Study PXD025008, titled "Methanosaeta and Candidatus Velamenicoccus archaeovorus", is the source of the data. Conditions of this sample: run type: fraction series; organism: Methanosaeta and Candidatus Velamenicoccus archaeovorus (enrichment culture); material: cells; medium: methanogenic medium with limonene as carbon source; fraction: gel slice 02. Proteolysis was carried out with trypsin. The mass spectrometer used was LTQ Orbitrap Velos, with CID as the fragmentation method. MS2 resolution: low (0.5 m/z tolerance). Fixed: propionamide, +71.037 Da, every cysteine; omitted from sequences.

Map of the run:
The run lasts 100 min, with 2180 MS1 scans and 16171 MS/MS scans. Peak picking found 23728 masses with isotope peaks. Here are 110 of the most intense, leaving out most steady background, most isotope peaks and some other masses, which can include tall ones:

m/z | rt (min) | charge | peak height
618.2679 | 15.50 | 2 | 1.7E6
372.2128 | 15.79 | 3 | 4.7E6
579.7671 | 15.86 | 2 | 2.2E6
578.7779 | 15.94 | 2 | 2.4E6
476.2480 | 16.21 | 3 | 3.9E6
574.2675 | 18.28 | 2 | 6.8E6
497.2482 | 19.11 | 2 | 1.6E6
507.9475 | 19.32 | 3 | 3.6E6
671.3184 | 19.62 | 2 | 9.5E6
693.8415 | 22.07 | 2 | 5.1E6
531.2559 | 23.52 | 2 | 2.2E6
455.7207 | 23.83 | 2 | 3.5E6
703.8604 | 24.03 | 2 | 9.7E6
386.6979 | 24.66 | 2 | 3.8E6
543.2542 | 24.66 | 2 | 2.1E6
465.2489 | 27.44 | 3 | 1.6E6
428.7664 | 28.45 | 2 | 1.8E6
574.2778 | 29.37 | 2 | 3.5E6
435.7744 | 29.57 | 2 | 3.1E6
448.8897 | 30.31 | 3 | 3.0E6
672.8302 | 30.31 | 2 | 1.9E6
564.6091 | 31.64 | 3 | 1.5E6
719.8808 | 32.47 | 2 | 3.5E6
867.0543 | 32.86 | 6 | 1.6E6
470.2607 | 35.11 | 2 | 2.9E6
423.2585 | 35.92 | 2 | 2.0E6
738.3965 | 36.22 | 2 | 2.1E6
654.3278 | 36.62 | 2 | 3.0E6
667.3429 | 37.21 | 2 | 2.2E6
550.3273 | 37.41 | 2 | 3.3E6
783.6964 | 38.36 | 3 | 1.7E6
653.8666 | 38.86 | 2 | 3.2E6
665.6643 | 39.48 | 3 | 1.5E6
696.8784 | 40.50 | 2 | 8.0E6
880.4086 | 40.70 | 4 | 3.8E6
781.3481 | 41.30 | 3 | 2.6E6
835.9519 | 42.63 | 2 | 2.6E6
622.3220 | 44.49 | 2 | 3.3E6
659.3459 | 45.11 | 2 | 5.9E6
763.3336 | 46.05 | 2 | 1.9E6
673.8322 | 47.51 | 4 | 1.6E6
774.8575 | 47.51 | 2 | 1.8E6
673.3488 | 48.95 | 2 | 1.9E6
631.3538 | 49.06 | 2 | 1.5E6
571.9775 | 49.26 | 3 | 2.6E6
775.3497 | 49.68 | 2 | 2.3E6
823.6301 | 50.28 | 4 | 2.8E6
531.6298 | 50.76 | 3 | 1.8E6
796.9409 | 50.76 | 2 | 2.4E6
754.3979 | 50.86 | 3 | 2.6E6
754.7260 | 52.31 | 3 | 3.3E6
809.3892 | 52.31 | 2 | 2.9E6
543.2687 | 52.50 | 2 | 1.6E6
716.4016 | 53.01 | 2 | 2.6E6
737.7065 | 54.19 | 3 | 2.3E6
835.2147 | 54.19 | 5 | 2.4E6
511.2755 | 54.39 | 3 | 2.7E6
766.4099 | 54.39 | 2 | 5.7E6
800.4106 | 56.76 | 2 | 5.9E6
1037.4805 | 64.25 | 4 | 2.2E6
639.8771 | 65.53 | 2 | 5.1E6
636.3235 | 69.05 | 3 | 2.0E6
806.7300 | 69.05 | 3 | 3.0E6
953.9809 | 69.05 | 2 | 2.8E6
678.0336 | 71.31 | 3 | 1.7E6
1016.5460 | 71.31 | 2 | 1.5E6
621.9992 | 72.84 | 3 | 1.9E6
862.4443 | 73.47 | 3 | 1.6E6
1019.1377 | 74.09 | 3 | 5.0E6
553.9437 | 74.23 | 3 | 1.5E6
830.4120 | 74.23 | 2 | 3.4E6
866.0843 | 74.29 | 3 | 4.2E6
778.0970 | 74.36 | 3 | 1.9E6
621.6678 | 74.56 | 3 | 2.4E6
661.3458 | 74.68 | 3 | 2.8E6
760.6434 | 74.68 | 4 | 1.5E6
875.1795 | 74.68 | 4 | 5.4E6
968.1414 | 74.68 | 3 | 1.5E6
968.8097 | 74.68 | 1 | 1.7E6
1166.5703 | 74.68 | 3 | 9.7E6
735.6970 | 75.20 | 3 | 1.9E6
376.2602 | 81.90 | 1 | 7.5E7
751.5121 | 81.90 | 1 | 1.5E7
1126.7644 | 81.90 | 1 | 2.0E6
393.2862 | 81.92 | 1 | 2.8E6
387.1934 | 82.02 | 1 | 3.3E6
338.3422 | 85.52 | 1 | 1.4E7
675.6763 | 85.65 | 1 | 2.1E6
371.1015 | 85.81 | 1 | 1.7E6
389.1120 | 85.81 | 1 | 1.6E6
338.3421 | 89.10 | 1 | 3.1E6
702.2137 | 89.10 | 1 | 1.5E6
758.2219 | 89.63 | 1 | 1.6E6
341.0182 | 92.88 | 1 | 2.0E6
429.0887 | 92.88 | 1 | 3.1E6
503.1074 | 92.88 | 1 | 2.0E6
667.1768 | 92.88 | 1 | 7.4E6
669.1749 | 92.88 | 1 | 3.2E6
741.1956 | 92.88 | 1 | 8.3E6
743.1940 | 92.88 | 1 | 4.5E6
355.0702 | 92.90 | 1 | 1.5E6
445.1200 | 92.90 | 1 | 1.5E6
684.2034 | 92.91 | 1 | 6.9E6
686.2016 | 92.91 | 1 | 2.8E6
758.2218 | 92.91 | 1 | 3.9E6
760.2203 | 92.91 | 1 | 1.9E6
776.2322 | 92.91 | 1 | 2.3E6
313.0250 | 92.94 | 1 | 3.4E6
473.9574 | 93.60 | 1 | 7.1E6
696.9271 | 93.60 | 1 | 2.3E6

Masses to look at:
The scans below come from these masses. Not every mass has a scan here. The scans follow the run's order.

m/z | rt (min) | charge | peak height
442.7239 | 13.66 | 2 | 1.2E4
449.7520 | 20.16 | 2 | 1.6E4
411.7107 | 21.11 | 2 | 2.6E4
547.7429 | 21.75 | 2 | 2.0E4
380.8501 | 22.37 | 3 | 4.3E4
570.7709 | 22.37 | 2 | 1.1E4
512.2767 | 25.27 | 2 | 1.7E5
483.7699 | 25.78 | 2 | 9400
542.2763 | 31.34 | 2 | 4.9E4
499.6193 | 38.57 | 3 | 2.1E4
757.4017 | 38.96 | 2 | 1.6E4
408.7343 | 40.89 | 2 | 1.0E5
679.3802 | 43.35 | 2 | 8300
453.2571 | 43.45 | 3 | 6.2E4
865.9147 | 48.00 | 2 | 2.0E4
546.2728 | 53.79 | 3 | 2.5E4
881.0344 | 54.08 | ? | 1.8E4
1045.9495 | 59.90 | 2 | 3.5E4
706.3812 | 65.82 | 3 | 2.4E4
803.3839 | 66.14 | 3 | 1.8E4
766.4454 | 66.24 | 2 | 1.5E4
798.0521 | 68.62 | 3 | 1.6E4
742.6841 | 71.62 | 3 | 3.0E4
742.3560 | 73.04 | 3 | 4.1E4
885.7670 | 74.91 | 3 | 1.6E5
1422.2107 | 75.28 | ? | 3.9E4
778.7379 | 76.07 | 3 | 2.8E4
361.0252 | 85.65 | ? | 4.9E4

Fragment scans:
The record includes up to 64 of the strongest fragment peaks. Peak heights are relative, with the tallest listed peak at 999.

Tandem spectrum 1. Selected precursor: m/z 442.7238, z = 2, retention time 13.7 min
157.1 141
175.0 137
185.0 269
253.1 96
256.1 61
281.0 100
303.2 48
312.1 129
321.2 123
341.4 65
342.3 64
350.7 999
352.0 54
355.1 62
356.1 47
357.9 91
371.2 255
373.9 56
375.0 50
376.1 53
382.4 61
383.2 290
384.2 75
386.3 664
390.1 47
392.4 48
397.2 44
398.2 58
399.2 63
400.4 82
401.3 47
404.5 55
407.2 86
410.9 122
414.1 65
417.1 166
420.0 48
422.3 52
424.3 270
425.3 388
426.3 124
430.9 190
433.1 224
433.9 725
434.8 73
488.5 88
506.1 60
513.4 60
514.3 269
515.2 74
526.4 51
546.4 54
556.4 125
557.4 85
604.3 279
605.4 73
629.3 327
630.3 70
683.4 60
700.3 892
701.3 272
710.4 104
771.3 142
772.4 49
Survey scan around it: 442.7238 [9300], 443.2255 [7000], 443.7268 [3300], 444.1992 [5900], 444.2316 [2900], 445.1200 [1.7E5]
Putative peptide: LAADMAHR [very high]
Peak annotations: 157.1 -> y1-H2O or a2, 175.0 -> y1, 185.0 -> b2, 256.1 -> b3, 312.1 -> y2, 350.7 -> y6++, 371.2 -> b4, 383.2 -> y3, 384.2 -> y3 13C, 386.3 -> y7++, 433.9 -> prec-H2O++, 514.3 -> y4, 515.2 -> y4 13C, 629.3 -> y5, 630.3 -> y5 13C, 700.3 -> y6, 701.3 -> y6 13C, 710.4 -> b7, 771.3 -> y7, 772.4 -> y7 13C

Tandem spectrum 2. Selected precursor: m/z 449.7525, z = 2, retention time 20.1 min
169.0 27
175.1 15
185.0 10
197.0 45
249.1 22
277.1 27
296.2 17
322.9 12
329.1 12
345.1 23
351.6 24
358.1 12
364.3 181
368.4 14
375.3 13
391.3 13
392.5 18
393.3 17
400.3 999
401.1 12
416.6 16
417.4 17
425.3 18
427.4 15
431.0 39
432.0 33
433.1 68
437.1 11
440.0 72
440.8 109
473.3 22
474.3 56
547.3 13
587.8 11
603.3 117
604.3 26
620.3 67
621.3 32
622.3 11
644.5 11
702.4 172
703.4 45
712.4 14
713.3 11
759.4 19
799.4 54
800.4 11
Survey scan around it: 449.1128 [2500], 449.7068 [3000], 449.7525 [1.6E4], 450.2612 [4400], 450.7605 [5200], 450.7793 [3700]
Putative peptide: VPVEEAVR [very high]
Peak annotations: 169.0 -> a2, 197.0 -> b2, 345.1 -> y3, 351.6 -> y6++, 400.3 -> y7++, 440.8 -> prec-H2O++, 474.3 -> y4, 603.3 -> y5, 604.3 -> y5 13C, 702.4 -> y6, 703.4 -> y6 13C, 799.4 -> y7, 800.4 -> y7 13C

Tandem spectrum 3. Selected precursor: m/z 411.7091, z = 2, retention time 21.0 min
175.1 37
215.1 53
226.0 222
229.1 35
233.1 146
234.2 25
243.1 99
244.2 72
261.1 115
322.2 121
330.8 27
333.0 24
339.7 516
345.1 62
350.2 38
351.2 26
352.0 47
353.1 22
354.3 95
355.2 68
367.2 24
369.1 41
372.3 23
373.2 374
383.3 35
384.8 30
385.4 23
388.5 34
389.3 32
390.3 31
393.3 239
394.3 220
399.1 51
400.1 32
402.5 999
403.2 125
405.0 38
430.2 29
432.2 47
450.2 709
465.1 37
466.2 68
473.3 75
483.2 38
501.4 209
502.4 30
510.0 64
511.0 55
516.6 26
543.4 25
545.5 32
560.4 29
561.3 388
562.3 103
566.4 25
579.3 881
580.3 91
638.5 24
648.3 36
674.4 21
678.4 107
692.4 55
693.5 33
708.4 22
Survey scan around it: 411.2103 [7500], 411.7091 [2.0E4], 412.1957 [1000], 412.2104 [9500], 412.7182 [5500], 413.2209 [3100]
Putative peptide: GSVEGAFR [very high]
Peak annotations: 175.1 -> y1, 226.0 -> b3-H2O, 244.2 -> b3, 322.2 -> y2, 339.7 -> y6++, 373.2 -> b4, 393.3 -> y3, 402.5 -> prec-H2O++, 430.2 -> b5, 450.2 -> y4, 483.2 -> b6-H2O, 501.4 -> b6, 502.4 -> b6 13C, 579.3 -> y5, 580.3 -> y5 13C, 648.3 -> b7, 678.4 -> y6

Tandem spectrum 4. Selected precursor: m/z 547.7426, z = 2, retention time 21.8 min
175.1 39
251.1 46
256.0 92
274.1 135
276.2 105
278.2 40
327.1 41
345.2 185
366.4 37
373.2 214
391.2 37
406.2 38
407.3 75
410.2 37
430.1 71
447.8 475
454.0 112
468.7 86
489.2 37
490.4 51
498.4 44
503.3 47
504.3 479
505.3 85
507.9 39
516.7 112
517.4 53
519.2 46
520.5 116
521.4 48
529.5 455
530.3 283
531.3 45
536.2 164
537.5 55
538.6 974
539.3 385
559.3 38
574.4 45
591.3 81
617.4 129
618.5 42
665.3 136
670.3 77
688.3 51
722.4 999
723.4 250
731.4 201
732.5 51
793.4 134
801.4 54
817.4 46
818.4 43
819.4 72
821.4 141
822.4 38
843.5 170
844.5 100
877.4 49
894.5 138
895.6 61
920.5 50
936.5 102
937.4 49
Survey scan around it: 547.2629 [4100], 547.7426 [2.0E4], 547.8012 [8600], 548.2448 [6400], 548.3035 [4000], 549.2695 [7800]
Putative peptide: GTDVGEEMTR [very high]
Peak annotations: 175.1 -> y1, 256.0 -> b3-H2O, 274.1 -> b3, 276.2 -> y2, 345.2 -> a4, 373.2 -> b4, 407.3 -> y3, 430.1 -> b5, 468.7 -> y8++, 536.2 -> y4, 538.6 -> prec-H2O++, 559.3 -> b6, 665.3 -> y5, 670.3 -> b7-H2O, 688.3 -> b7, 722.4 -> y6, 723.4 -> y6 13C, 801.4 -> b8-H2O, 819.4 -> b8, 821.4 -> y7, 822.4 -> y7 13C, 920.5 -> b9, 936.5 -> y8, 937.4 -> y8 13C

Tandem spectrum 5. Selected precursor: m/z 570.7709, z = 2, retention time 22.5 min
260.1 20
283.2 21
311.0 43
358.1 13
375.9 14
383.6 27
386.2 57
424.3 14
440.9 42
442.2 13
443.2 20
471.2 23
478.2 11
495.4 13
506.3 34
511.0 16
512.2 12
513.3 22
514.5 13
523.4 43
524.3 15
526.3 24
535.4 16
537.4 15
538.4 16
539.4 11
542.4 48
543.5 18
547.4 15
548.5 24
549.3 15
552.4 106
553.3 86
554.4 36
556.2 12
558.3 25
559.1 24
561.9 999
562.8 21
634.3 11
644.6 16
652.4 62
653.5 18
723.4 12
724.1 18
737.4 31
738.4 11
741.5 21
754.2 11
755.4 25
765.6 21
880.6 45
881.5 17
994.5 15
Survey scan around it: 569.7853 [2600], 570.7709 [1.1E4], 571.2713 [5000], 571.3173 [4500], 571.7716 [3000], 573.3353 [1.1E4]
Putative peptide: EMDIEHPAAK [very high]
Peak annotations: 386.2 -> y4, 440.9 -> y8++, 471.2 -> b4-H2O, 523.4 -> y5, 524.3 -> y5 13C, 561.9 -> prec-H2O++, 652.4 -> y6, 653.5 -> y6 13C, 737.4 -> b6-H2O, 738.4 -> b6-H2O 13C, 755.4 -> b6, 765.6 -> y7, 880.6 -> y8, 881.5 -> y8 13C

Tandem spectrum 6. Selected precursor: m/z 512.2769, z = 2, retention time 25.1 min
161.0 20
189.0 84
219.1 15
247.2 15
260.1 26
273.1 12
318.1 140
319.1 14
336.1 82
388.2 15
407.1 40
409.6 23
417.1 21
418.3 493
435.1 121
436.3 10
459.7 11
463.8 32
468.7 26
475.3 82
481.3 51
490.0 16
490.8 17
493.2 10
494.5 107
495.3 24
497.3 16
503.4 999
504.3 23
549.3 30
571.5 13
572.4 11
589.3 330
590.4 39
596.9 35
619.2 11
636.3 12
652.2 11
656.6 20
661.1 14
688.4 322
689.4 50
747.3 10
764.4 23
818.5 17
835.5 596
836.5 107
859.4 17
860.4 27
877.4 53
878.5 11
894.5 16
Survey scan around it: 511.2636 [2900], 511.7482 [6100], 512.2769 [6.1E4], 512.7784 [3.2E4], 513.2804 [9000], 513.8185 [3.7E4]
Putative peptide: STFVNSQLK [very high]
Peak annotations: 189.0 -> b2, 260.1 -> y2, 318.1 -> b3-H2O, 336.1 -> b3, 417.1 -> b4-H2O, 418.3 -> y7++, 435.1 -> b4, 436.3 -> b4 13C, 468.7 -> y8++, 475.3 -> y4, 503.4 -> prec-H2O++, 549.3 -> b5, 589.3 -> y5, 590.4 -> y5 13C, 688.4 -> y6, 689.4 -> y6 13C, 764.4 -> b7, 835.5 -> y7, 836.5 -> y7 13C, 860.4 -> b8-NH3, 877.4 -> b8, 878.5 -> b8 13C

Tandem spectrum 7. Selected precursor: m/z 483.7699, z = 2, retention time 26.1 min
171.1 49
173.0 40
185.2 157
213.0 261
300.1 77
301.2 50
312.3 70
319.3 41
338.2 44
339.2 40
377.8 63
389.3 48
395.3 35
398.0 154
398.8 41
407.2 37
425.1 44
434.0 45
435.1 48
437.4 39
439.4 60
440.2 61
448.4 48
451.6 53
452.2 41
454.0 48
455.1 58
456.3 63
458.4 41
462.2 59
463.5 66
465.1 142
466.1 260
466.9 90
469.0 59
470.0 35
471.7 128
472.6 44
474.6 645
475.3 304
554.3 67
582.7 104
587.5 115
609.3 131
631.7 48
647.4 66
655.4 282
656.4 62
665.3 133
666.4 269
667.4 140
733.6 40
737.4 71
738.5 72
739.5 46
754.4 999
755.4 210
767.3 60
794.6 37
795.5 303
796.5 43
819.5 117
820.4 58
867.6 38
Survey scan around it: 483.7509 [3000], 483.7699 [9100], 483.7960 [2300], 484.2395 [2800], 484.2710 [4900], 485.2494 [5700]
Putative peptide: VLVTM[Oxidation]YPK [very high]
Peak annotations: 185.2 -> a2, 213.0 -> b2, 312.3 -> b3, 389.3 -> y3-H2O, 395.3 -> b4-H2O, 407.2 -> y3, 474.6 -> prec-H2O++, 554.3 -> y4, 655.4 -> y5, 656.4 -> y5 13C, 737.4 -> y6-NH3, 754.4 -> y6, 755.4 -> y6 13C, 867.6 -> y7

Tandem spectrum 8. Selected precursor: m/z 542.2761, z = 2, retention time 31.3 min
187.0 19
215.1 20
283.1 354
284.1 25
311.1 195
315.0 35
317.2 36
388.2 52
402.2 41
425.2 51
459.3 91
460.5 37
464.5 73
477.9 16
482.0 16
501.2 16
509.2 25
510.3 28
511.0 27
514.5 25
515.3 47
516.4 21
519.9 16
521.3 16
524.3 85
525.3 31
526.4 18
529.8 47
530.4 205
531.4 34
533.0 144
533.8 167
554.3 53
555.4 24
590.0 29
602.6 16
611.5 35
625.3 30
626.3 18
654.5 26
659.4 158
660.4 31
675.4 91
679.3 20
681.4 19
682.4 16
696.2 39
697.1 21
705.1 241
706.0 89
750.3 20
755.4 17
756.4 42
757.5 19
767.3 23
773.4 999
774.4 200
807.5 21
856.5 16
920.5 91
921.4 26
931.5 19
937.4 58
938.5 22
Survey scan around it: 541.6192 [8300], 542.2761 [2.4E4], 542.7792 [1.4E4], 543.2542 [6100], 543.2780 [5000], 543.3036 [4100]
Putative peptide: YFNEAAAGIK [very high]
Peak annotations: 283.1 -> a2, 311.1 -> b2, 317.2 -> y3, 388.2 -> y4, 425.2 -> b3, 459.3 -> y5, 530.4 -> y6, 531.4 -> y6 13C, 554.3 -> b4, 555.4 -> b4 13C, 625.3 -> b5, 659.4 -> y7, 660.4 -> y7 13C, 696.2 -> b6, 697.1 -> b6 13C, 750.3 -> b7-NH3, 756.4 -> y8-NH3, 757.5 -> y8-NH3 13C, 767.3 -> b7, 773.4 -> y8, 774.4 -> y8 13C, 920.5 -> y9, 921.4 -> y9 13C, 937.4 -> b9, 938.5 -> b9 13C

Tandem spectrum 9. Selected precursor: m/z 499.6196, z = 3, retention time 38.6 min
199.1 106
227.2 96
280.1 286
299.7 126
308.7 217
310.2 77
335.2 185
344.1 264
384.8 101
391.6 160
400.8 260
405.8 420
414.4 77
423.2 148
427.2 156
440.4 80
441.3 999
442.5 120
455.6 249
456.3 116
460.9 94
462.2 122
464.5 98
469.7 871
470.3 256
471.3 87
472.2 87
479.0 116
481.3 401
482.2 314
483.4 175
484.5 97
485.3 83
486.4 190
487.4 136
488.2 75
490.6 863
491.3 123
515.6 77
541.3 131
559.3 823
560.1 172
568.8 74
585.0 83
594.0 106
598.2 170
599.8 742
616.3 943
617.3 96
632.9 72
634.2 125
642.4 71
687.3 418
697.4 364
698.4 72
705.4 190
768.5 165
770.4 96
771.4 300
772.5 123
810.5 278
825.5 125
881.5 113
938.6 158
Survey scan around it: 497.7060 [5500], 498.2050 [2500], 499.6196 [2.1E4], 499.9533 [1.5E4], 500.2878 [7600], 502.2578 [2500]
Putative peptide: LGAKDVILAGPTGER [very high]
Peak annotations: 280.1 -> y5++, 308.7 -> y6++, 344.1 -> y7++ or y3-NH3, 400.8 -> y8++, 405.8 -> b8++, 441.3 -> b9++, 460.9 -> b10-H2O++, 462.2 -> y4, 469.7 -> b10++, 485.3 -> b5, 559.3 -> y5, 560.1 -> y5 13C, 568.8 -> b12++, 598.2 -> y6-H2O, 616.3 -> y6, 617.3 -> y6 13C, 687.3 -> y7, 697.4 -> b7, 698.4 -> b7 13C, 810.5 -> b8, 881.5 -> b9, 938.6 -> b10

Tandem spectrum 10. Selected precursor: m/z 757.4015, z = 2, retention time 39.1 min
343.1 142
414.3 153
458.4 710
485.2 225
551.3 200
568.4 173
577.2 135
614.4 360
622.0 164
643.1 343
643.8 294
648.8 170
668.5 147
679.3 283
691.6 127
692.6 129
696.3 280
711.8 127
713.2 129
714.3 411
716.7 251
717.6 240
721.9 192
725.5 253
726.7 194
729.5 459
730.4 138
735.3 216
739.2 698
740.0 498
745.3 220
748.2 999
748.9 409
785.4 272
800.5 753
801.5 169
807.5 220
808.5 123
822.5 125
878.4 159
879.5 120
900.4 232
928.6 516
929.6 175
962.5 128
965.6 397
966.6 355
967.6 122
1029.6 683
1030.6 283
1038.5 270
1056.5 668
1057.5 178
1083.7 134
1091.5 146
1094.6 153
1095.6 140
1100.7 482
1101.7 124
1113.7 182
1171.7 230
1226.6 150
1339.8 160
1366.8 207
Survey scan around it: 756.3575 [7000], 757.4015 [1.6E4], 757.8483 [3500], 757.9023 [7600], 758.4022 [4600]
Putative peptide: AEAAAATQADGVGLLR [very high]
Peak annotations: 343.1 -> b4, 414.3 -> b5, 458.4 -> y4, 485.2 -> b6, 614.4 -> y6, 622.0 -> y13++, 696.3 -> b8-H2O, 714.3 -> b8, 721.9 -> y15++, 729.5 -> y7, 730.4 -> y7 13C, 748.2 -> prec-H2O++, 785.4 -> b9, 800.5 -> y8, 801.5 -> y8 13C, 900.4 -> b10, 928.6 -> y9, 929.6 -> y9 13C, 1029.6 -> y10, 1030.6 -> y10 13C, 1038.5 -> b12-H2O, 1056.5 -> b12, 1057.5 -> b12 13C, 1100.7 -> y11, 1101.7 -> y11 13C, 1171.7 -> y12, 1226.6 -> b14, 1339.8 -> b15

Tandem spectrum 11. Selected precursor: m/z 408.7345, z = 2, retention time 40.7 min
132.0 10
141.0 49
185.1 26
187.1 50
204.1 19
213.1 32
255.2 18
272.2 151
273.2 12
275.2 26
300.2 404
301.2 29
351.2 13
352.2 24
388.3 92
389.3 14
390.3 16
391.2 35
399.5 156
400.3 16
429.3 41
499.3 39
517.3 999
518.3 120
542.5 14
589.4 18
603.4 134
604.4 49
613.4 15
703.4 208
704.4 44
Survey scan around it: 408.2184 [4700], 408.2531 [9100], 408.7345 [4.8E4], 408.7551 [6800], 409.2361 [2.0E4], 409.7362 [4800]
Putative peptide: unknown

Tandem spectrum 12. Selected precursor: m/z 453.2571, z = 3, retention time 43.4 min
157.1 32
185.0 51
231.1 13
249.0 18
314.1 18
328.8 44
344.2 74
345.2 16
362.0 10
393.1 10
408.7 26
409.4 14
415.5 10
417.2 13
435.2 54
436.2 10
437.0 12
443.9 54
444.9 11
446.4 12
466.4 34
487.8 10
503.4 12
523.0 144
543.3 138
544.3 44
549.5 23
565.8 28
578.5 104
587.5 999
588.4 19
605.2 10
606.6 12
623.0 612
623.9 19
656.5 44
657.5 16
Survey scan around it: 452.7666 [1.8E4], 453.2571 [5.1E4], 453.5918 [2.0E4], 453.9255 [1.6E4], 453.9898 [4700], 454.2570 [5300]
Putative peptide: IAEIDAEILKDK [very high]
Peak annotations: 157.1 -> a2, 185.0 -> b2, 408.7 -> y7++, 466.4 -> y8++, 523.0 -> y9++, 578.5 -> y10-H2O++, 587.5 -> y10++, 623.0 -> y11++

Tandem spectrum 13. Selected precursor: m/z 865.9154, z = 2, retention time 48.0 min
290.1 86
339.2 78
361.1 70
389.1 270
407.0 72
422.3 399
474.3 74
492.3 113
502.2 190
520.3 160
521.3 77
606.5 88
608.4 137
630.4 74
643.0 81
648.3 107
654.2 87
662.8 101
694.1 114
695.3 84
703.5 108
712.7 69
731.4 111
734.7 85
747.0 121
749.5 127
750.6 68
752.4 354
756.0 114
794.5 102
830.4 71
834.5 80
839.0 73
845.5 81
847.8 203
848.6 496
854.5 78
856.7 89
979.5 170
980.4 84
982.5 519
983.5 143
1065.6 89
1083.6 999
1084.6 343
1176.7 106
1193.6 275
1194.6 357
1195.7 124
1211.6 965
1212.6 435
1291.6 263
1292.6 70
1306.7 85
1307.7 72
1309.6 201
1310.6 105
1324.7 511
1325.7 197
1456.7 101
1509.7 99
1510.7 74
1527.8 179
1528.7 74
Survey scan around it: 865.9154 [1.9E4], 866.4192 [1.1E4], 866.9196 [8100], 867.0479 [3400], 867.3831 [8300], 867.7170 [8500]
Putative peptide: GYSVIQTDDGSSVFAGK [very high]
Peak annotations: 290.1 -> b3-H2O, 389.1 -> b4-H2O, 422.3 -> y4, 502.2 -> b5-H2O, 520.3 -> b5, 606.5 -> y12++, 608.4 -> y6, 630.4 -> b6-H2O, 648.3 -> b6, 662.8 -> y13++, 703.5 -> y14-H2O++, 712.7 -> y14++, 731.4 -> b7-H2O, 747.0 -> y15-H2O++, 749.5 -> b7, 750.6 -> b7 13C, 752.4 -> y8, 756.0 -> y15++, 979.5 -> b9, 980.4 -> b9 13C, 982.5 -> y10, 983.5 -> y10 13C, 1065.6 -> y11-H2O, 1083.6 -> y11, 1084.6 -> y11 13C, 1193.6 -> y12-H2O or b12-NH3, 1194.6 -> y12-NH3, 1195.7 -> y12-NH3 13C, 1211.6 -> y12, 1212.6 -> y12 13C, 1291.6 -> b13-H2O, 1306.7 -> y13-H2O, 1309.6 -> b13, 1310.6 -> b13 13C, 1324.7 -> y13, 1325.7 -> y13 13C, 1456.7 -> b14, 1509.7 -> b15-H2O, 1527.8 -> b15, 1528.7 -> b15 13C

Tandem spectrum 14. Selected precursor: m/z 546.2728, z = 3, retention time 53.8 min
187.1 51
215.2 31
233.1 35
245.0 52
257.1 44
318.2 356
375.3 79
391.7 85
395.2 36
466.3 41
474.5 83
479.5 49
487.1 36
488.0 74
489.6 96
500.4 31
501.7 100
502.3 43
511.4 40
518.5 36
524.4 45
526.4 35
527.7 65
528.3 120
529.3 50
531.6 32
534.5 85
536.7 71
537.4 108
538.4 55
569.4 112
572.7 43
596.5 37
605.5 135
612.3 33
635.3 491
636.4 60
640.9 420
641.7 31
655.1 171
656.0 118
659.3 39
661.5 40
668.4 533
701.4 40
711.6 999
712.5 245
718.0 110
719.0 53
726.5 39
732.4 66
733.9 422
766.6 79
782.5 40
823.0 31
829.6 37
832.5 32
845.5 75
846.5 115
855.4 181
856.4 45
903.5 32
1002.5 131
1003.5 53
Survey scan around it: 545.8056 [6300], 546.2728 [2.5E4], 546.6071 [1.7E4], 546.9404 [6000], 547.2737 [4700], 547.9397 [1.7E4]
Putative peptide: AVMPTPEEFPYTVR [very high]
Peak annotations: 318.2 -> y5++, 375.3 -> y3, 391.7 -> y6++, 500.4 -> b5, 501.7 -> b9++, 569.4 -> y9++, 635.3 -> y5, 636.4 -> y5 13C, 668.4 -> y11++, 726.5 -> b7, 733.9 -> y12++, 782.5 -> y6, 855.4 -> b8, 856.4 -> b8 13C, 1002.5 -> b9, 1003.5 -> b9 13C

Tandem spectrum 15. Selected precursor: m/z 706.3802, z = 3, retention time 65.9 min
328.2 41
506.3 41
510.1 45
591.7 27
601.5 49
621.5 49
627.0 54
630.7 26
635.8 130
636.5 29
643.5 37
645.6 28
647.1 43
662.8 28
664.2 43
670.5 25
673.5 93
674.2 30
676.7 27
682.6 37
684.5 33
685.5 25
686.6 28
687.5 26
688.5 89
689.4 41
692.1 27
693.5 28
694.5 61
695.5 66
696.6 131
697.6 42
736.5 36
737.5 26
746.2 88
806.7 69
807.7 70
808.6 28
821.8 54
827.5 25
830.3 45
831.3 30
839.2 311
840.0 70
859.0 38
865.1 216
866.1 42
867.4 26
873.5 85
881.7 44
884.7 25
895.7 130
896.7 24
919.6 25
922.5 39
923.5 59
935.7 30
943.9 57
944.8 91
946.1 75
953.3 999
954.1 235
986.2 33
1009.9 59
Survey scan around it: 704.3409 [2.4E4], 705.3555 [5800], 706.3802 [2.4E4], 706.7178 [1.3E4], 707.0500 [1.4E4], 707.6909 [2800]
Putative peptide: VIDIWTHTTDKVSDLVFK [very high]
Peak annotations: 328.2 -> b3, 506.3 -> y4, 635.8 -> y16+++, 673.5 -> y17+++, 696.6 -> b12-H2O++, 746.2 -> y13++, 839.2 -> y14++, 895.7 -> y15++, 953.3 -> y16++

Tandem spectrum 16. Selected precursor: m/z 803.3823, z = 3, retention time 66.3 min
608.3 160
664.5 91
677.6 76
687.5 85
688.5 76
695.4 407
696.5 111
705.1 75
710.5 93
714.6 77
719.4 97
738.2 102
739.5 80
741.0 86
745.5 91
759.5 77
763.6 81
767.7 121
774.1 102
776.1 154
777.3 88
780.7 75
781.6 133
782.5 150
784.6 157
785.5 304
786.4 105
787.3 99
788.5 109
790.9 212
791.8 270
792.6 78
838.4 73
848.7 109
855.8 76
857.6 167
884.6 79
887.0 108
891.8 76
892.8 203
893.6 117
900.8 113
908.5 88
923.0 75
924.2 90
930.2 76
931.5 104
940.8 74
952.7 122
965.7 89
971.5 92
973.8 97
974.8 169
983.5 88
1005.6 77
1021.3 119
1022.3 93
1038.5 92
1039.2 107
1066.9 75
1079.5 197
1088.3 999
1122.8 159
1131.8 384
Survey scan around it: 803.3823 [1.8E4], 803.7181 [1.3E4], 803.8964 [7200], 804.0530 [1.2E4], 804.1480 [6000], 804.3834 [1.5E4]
Putative peptide: KQYEDLMLATDEYLSM[Oxidation]QVSK [very high]
Peak annotations: 608.3 -> y5 or y10++, 695.4 -> y6, 696.5 -> y6 13C, 719.4 -> b12++, 759.5 -> b6-H2O, 857.6 -> b14++, 908.5 -> b7, 971.5 -> y8, 974.8 -> b16++, 1038.5 -> b17++, 1088.3 -> b18++, 1131.8 -> b19++

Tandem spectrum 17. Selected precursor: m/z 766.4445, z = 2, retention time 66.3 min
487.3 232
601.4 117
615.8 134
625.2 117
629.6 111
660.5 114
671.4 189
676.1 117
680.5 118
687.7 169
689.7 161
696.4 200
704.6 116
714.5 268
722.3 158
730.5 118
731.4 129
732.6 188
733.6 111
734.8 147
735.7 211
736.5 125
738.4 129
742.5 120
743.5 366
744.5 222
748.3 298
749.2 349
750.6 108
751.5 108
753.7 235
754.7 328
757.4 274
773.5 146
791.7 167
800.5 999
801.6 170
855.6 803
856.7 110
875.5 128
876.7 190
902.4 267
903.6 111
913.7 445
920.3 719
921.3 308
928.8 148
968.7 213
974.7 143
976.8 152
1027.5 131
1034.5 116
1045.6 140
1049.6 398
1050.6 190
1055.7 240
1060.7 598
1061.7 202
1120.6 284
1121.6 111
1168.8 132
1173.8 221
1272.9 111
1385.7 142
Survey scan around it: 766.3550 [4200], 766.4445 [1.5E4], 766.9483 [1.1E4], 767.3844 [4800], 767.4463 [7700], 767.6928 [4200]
Putative peptide: TASVLFLGNAAGGLLK [very high]
Peak annotations: 487.3 -> y5, 601.4 -> b6-H2O, 629.6 -> y7, 680.5 -> y14++, 704.6 -> a7, 714.5 -> b7-H2O, 732.6 -> b7, 733.6 -> b7 13C, 743.5 -> y8, 744.5 -> y8 13C, 757.4 -> prec-H2O++, 800.5 -> y9, 801.6 -> y9 13C, 913.7 -> y10, 974.7 -> b10, 1045.6 -> b11, 1060.7 -> y11, 1061.7 -> y11 13C, 1173.8 -> y12, 1272.9 -> y13

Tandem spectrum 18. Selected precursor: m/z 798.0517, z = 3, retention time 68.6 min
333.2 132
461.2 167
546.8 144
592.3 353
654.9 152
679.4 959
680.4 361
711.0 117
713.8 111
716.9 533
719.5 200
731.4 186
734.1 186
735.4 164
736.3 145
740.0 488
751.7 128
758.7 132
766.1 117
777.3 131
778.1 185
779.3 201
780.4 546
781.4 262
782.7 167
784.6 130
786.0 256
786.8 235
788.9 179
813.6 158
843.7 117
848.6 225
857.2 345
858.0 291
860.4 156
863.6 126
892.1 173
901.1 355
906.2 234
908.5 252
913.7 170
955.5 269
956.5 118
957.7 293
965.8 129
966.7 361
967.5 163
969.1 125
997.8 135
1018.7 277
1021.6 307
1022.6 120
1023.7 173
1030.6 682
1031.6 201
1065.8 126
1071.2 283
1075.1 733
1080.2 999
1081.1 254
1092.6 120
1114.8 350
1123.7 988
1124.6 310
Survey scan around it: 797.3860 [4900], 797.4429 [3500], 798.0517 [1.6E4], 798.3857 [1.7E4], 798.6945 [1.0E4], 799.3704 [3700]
Relative to scan 16, this peptide measures about 15.99 Da lighter. Recurring here: scan 16's b7 and b12++. Moved by the same mass, divided by the ion's charge: that scan's b16++ to 966.7, b17++ to 1030.6, b18++ to 1080.2, b19++ to 1123.7, y6 to 679.4.
Putative peptide: KQYEDLMLATDEYLSMQVSK [very high]
Peak annotations: 333.2 -> y3, 461.2 -> y4, 546.8 -> b9++, 592.3 -> y5, 654.9 -> b11++, 679.4 -> y6, 680.4 -> y6 13C, 719.5 -> b12++, 848.6 -> b14-H2O++, 892.1 -> b15-H2O++, 901.1 -> b15++, 908.5 -> b7, 955.5 -> y8, 956.5 -> y8 13C, 966.7 -> b16++, 1021.6 -> b8, 1022.6 -> b8 13C, 1030.6 -> b17++, 1080.2 -> b18++, 1092.6 -> b9, 1123.7 -> b19++

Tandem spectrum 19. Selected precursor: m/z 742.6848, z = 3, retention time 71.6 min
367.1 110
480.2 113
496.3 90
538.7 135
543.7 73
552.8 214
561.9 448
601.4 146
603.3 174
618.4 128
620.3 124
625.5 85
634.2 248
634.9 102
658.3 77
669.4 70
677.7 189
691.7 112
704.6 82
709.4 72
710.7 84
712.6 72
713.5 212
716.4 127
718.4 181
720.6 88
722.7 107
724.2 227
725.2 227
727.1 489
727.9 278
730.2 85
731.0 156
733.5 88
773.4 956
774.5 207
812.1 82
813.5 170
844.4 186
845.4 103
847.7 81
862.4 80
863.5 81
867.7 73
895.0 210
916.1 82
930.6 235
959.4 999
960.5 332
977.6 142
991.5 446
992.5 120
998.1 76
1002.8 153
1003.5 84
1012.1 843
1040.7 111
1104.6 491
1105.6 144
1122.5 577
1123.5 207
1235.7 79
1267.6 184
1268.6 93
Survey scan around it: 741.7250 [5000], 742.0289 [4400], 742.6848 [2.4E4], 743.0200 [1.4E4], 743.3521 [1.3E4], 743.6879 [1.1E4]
Putative peptide: ADKDLSDVFIYWN[Deamidated]GYAYGK [very high]
Peak annotations: 367.1 -> y3, 480.2 -> y8++, 496.3 -> b9++, 543.7 -> b10-H2O++, 552.8 -> b10++, 561.9 -> y9++, 601.4 -> y5, 618.4 -> y10++, 625.5 -> b11-H2O++, 634.2 -> b11++, 658.3 -> y6, 691.7 -> y11++, 718.4 -> b12-H2O++, 727.1 -> b12++, 773.4 -> y7, 774.5 -> y7 13C, 813.5 -> b14++, 844.4 -> b8, 845.4 -> b8 13C, 895.0 -> b15++, 930.6 -> b16++, 959.4 -> y8, 960.5 -> y8 13C, 991.5 -> b9, 992.5 -> b9 13C, 1012.1 -> b17++, 1040.7 -> b18++, 1104.6 -> b10, 1105.6 -> b10 13C, 1122.5 -> y9, 1123.5 -> y9 13C, 1235.7 -> y10, 1267.6 -> b11, 1268.6 -> b11 13C

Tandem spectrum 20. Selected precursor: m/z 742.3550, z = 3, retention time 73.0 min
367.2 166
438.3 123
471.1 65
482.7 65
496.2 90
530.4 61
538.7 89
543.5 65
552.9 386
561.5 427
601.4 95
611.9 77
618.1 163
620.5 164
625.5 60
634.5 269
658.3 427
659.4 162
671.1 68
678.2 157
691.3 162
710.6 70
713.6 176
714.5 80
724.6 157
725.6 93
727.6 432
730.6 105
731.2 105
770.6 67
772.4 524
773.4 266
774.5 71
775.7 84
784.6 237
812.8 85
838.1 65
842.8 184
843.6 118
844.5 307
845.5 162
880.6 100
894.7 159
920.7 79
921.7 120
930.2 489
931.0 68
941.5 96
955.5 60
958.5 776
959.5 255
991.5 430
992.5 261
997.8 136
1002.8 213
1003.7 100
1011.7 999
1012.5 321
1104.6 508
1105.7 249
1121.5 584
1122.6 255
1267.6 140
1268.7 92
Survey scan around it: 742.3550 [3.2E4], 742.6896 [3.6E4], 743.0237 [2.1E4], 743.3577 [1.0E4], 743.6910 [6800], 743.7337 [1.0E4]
Relative to scan 19, this peptide measures about 0.99 Da lighter. The peaks in common include scan 19's b16++, b17++, y3, y5, y6, y9++, y10++ and y11++.
Putative peptide: ADKDLSDVFIYWNGYAYGK [very high]
Peak annotations: 367.2 -> y3, 438.3 -> y4, 496.2 -> b9++, 552.9 -> b10++, 561.5 -> y9++, 601.4 -> y5, 618.1 -> y10++, 625.5 -> b11-H2O++, 634.5 -> b11++, 658.3 -> y6, 659.4 -> y6 13C, 691.3 -> y11++, 727.6 -> b12++, 772.4 -> y7, 773.4 -> y7 13C, 784.6 -> b13++, 812.8 -> b14++, 844.5 -> b8, 845.5 -> b8 13C, 894.7 -> b15++, 930.2 -> b16++, 958.5 -> y8, 959.5 -> y8 13C, 991.5 -> b9, 992.5 -> b9 13C, 1011.7 -> b17++, 1104.6 -> b10, 1105.7 -> b10 13C, 1121.5 -> y9, 1122.6 -> y9 13C, 1267.6 -> b11, 1268.7 -> b11 13C

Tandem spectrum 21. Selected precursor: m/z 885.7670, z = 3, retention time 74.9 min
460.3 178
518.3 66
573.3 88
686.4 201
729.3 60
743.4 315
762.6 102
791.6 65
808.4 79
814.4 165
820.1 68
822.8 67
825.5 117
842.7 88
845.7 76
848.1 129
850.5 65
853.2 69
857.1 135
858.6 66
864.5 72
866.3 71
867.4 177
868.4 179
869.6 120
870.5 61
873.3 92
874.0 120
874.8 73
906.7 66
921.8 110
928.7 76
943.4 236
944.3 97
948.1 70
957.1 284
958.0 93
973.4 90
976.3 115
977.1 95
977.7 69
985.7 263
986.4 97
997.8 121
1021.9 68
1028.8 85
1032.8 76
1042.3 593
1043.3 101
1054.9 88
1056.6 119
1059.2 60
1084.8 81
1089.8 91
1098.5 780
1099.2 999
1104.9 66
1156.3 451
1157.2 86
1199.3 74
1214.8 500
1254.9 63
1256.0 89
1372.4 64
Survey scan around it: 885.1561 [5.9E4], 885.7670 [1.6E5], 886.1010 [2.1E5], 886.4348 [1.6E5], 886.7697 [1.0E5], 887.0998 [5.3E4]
Putative peptide: NIGYDVSDDKFVDMLEAGIIDPTK [very high]
Peak annotations: 460.3 -> y4, 573.3 -> y5, 686.4 -> y6, 743.4 -> y7, 814.4 -> y8, 848.1 -> b15-H2O++ or y23+++, 857.1 -> b15++, 864.5 -> b8, 921.8 -> b16++, 943.4 -> y9, 944.3 -> y9 13C, 948.1 -> b17-H2O++, 957.1 -> b17++, 985.7 -> b18++, 997.8 -> y18++, 1042.3 -> b19++, 1056.6 -> y10, 1098.5 -> b20++, 1156.3 -> b21++, 1214.8 -> y22++

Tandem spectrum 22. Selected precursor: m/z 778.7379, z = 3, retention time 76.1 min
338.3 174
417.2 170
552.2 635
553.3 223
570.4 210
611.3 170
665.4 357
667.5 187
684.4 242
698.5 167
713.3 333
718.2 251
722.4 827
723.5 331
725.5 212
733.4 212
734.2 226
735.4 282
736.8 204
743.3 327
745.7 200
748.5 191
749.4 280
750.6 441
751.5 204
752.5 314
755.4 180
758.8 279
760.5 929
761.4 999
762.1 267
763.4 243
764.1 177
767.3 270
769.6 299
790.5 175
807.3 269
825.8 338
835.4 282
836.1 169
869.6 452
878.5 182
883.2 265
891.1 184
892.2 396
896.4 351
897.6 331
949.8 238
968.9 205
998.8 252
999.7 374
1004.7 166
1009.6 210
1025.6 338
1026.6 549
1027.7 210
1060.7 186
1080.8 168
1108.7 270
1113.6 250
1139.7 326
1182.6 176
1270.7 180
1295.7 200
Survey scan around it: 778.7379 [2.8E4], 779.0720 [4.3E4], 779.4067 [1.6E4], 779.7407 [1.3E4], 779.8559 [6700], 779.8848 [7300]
Putative peptide: SLGNVVNPLDVIDEFGIDVYR [very high]
Peak annotations: 338.3 -> y2, 552.2 -> y4, 553.3 -> y4 13C, 570.4 -> b6, 665.4 -> y5, 684.4 -> b7, 722.4 -> y6, 723.5 -> y6 13C, 733.4 -> b14++, 807.3 -> b15++, 825.8 -> y14++, 835.4 -> b16++, 869.6 -> y7, 883.2 -> y15++ or b17-H2O++, 892.2 -> b17++, 949.8 -> b18++, 1009.6 -> b10, 1080.8 -> b20++, 1108.7 -> b11, 1113.6 -> y9

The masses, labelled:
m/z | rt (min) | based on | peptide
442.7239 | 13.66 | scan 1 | LAADMAHR
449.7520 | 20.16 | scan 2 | VPVEEAVR
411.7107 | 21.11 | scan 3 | GSVEGAFR
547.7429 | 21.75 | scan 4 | GTDVGEEMTR
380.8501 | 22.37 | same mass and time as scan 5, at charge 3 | EMDIEHPAAK
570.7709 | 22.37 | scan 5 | EMDIEHPAAK
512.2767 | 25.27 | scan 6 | STFVNSQLK
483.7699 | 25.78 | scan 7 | VLVTM[Oxidation]YPK
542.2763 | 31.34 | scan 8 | YFNEAAAGIK
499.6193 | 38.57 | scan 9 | LGAKDVILAGPTGER
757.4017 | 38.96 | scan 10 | AEAAAATQADGVGLLR
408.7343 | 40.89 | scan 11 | not assigned
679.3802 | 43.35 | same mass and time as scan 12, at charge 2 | IAEIDAEILKDK
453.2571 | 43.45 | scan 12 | IAEIDAEILKDK
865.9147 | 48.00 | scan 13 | GYSVIQTDDGSSVFAGK
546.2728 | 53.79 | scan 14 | AVMPTPEEFPYTVR
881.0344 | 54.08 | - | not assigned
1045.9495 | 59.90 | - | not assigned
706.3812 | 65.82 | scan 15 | VIDIWTHTTDKVSDLVFK
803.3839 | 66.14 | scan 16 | KQYEDLMLATDEYLSM[Oxidation]QVSK
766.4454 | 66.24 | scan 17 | TASVLFLGNAAGGLLK
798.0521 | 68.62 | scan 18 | KQYEDLMLATDEYLSMQVSK
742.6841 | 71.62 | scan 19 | ADKDLSDVFIYWN[Deamidated]GYAYGK
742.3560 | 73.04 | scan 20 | ADKDLSDVFIYWNGYAYGK
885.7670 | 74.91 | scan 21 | NIGYDVSDDKFVDMLEAGIIDPTK
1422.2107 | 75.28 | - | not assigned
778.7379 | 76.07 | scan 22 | SLGNVVNPLDVIDEFGIDVYR
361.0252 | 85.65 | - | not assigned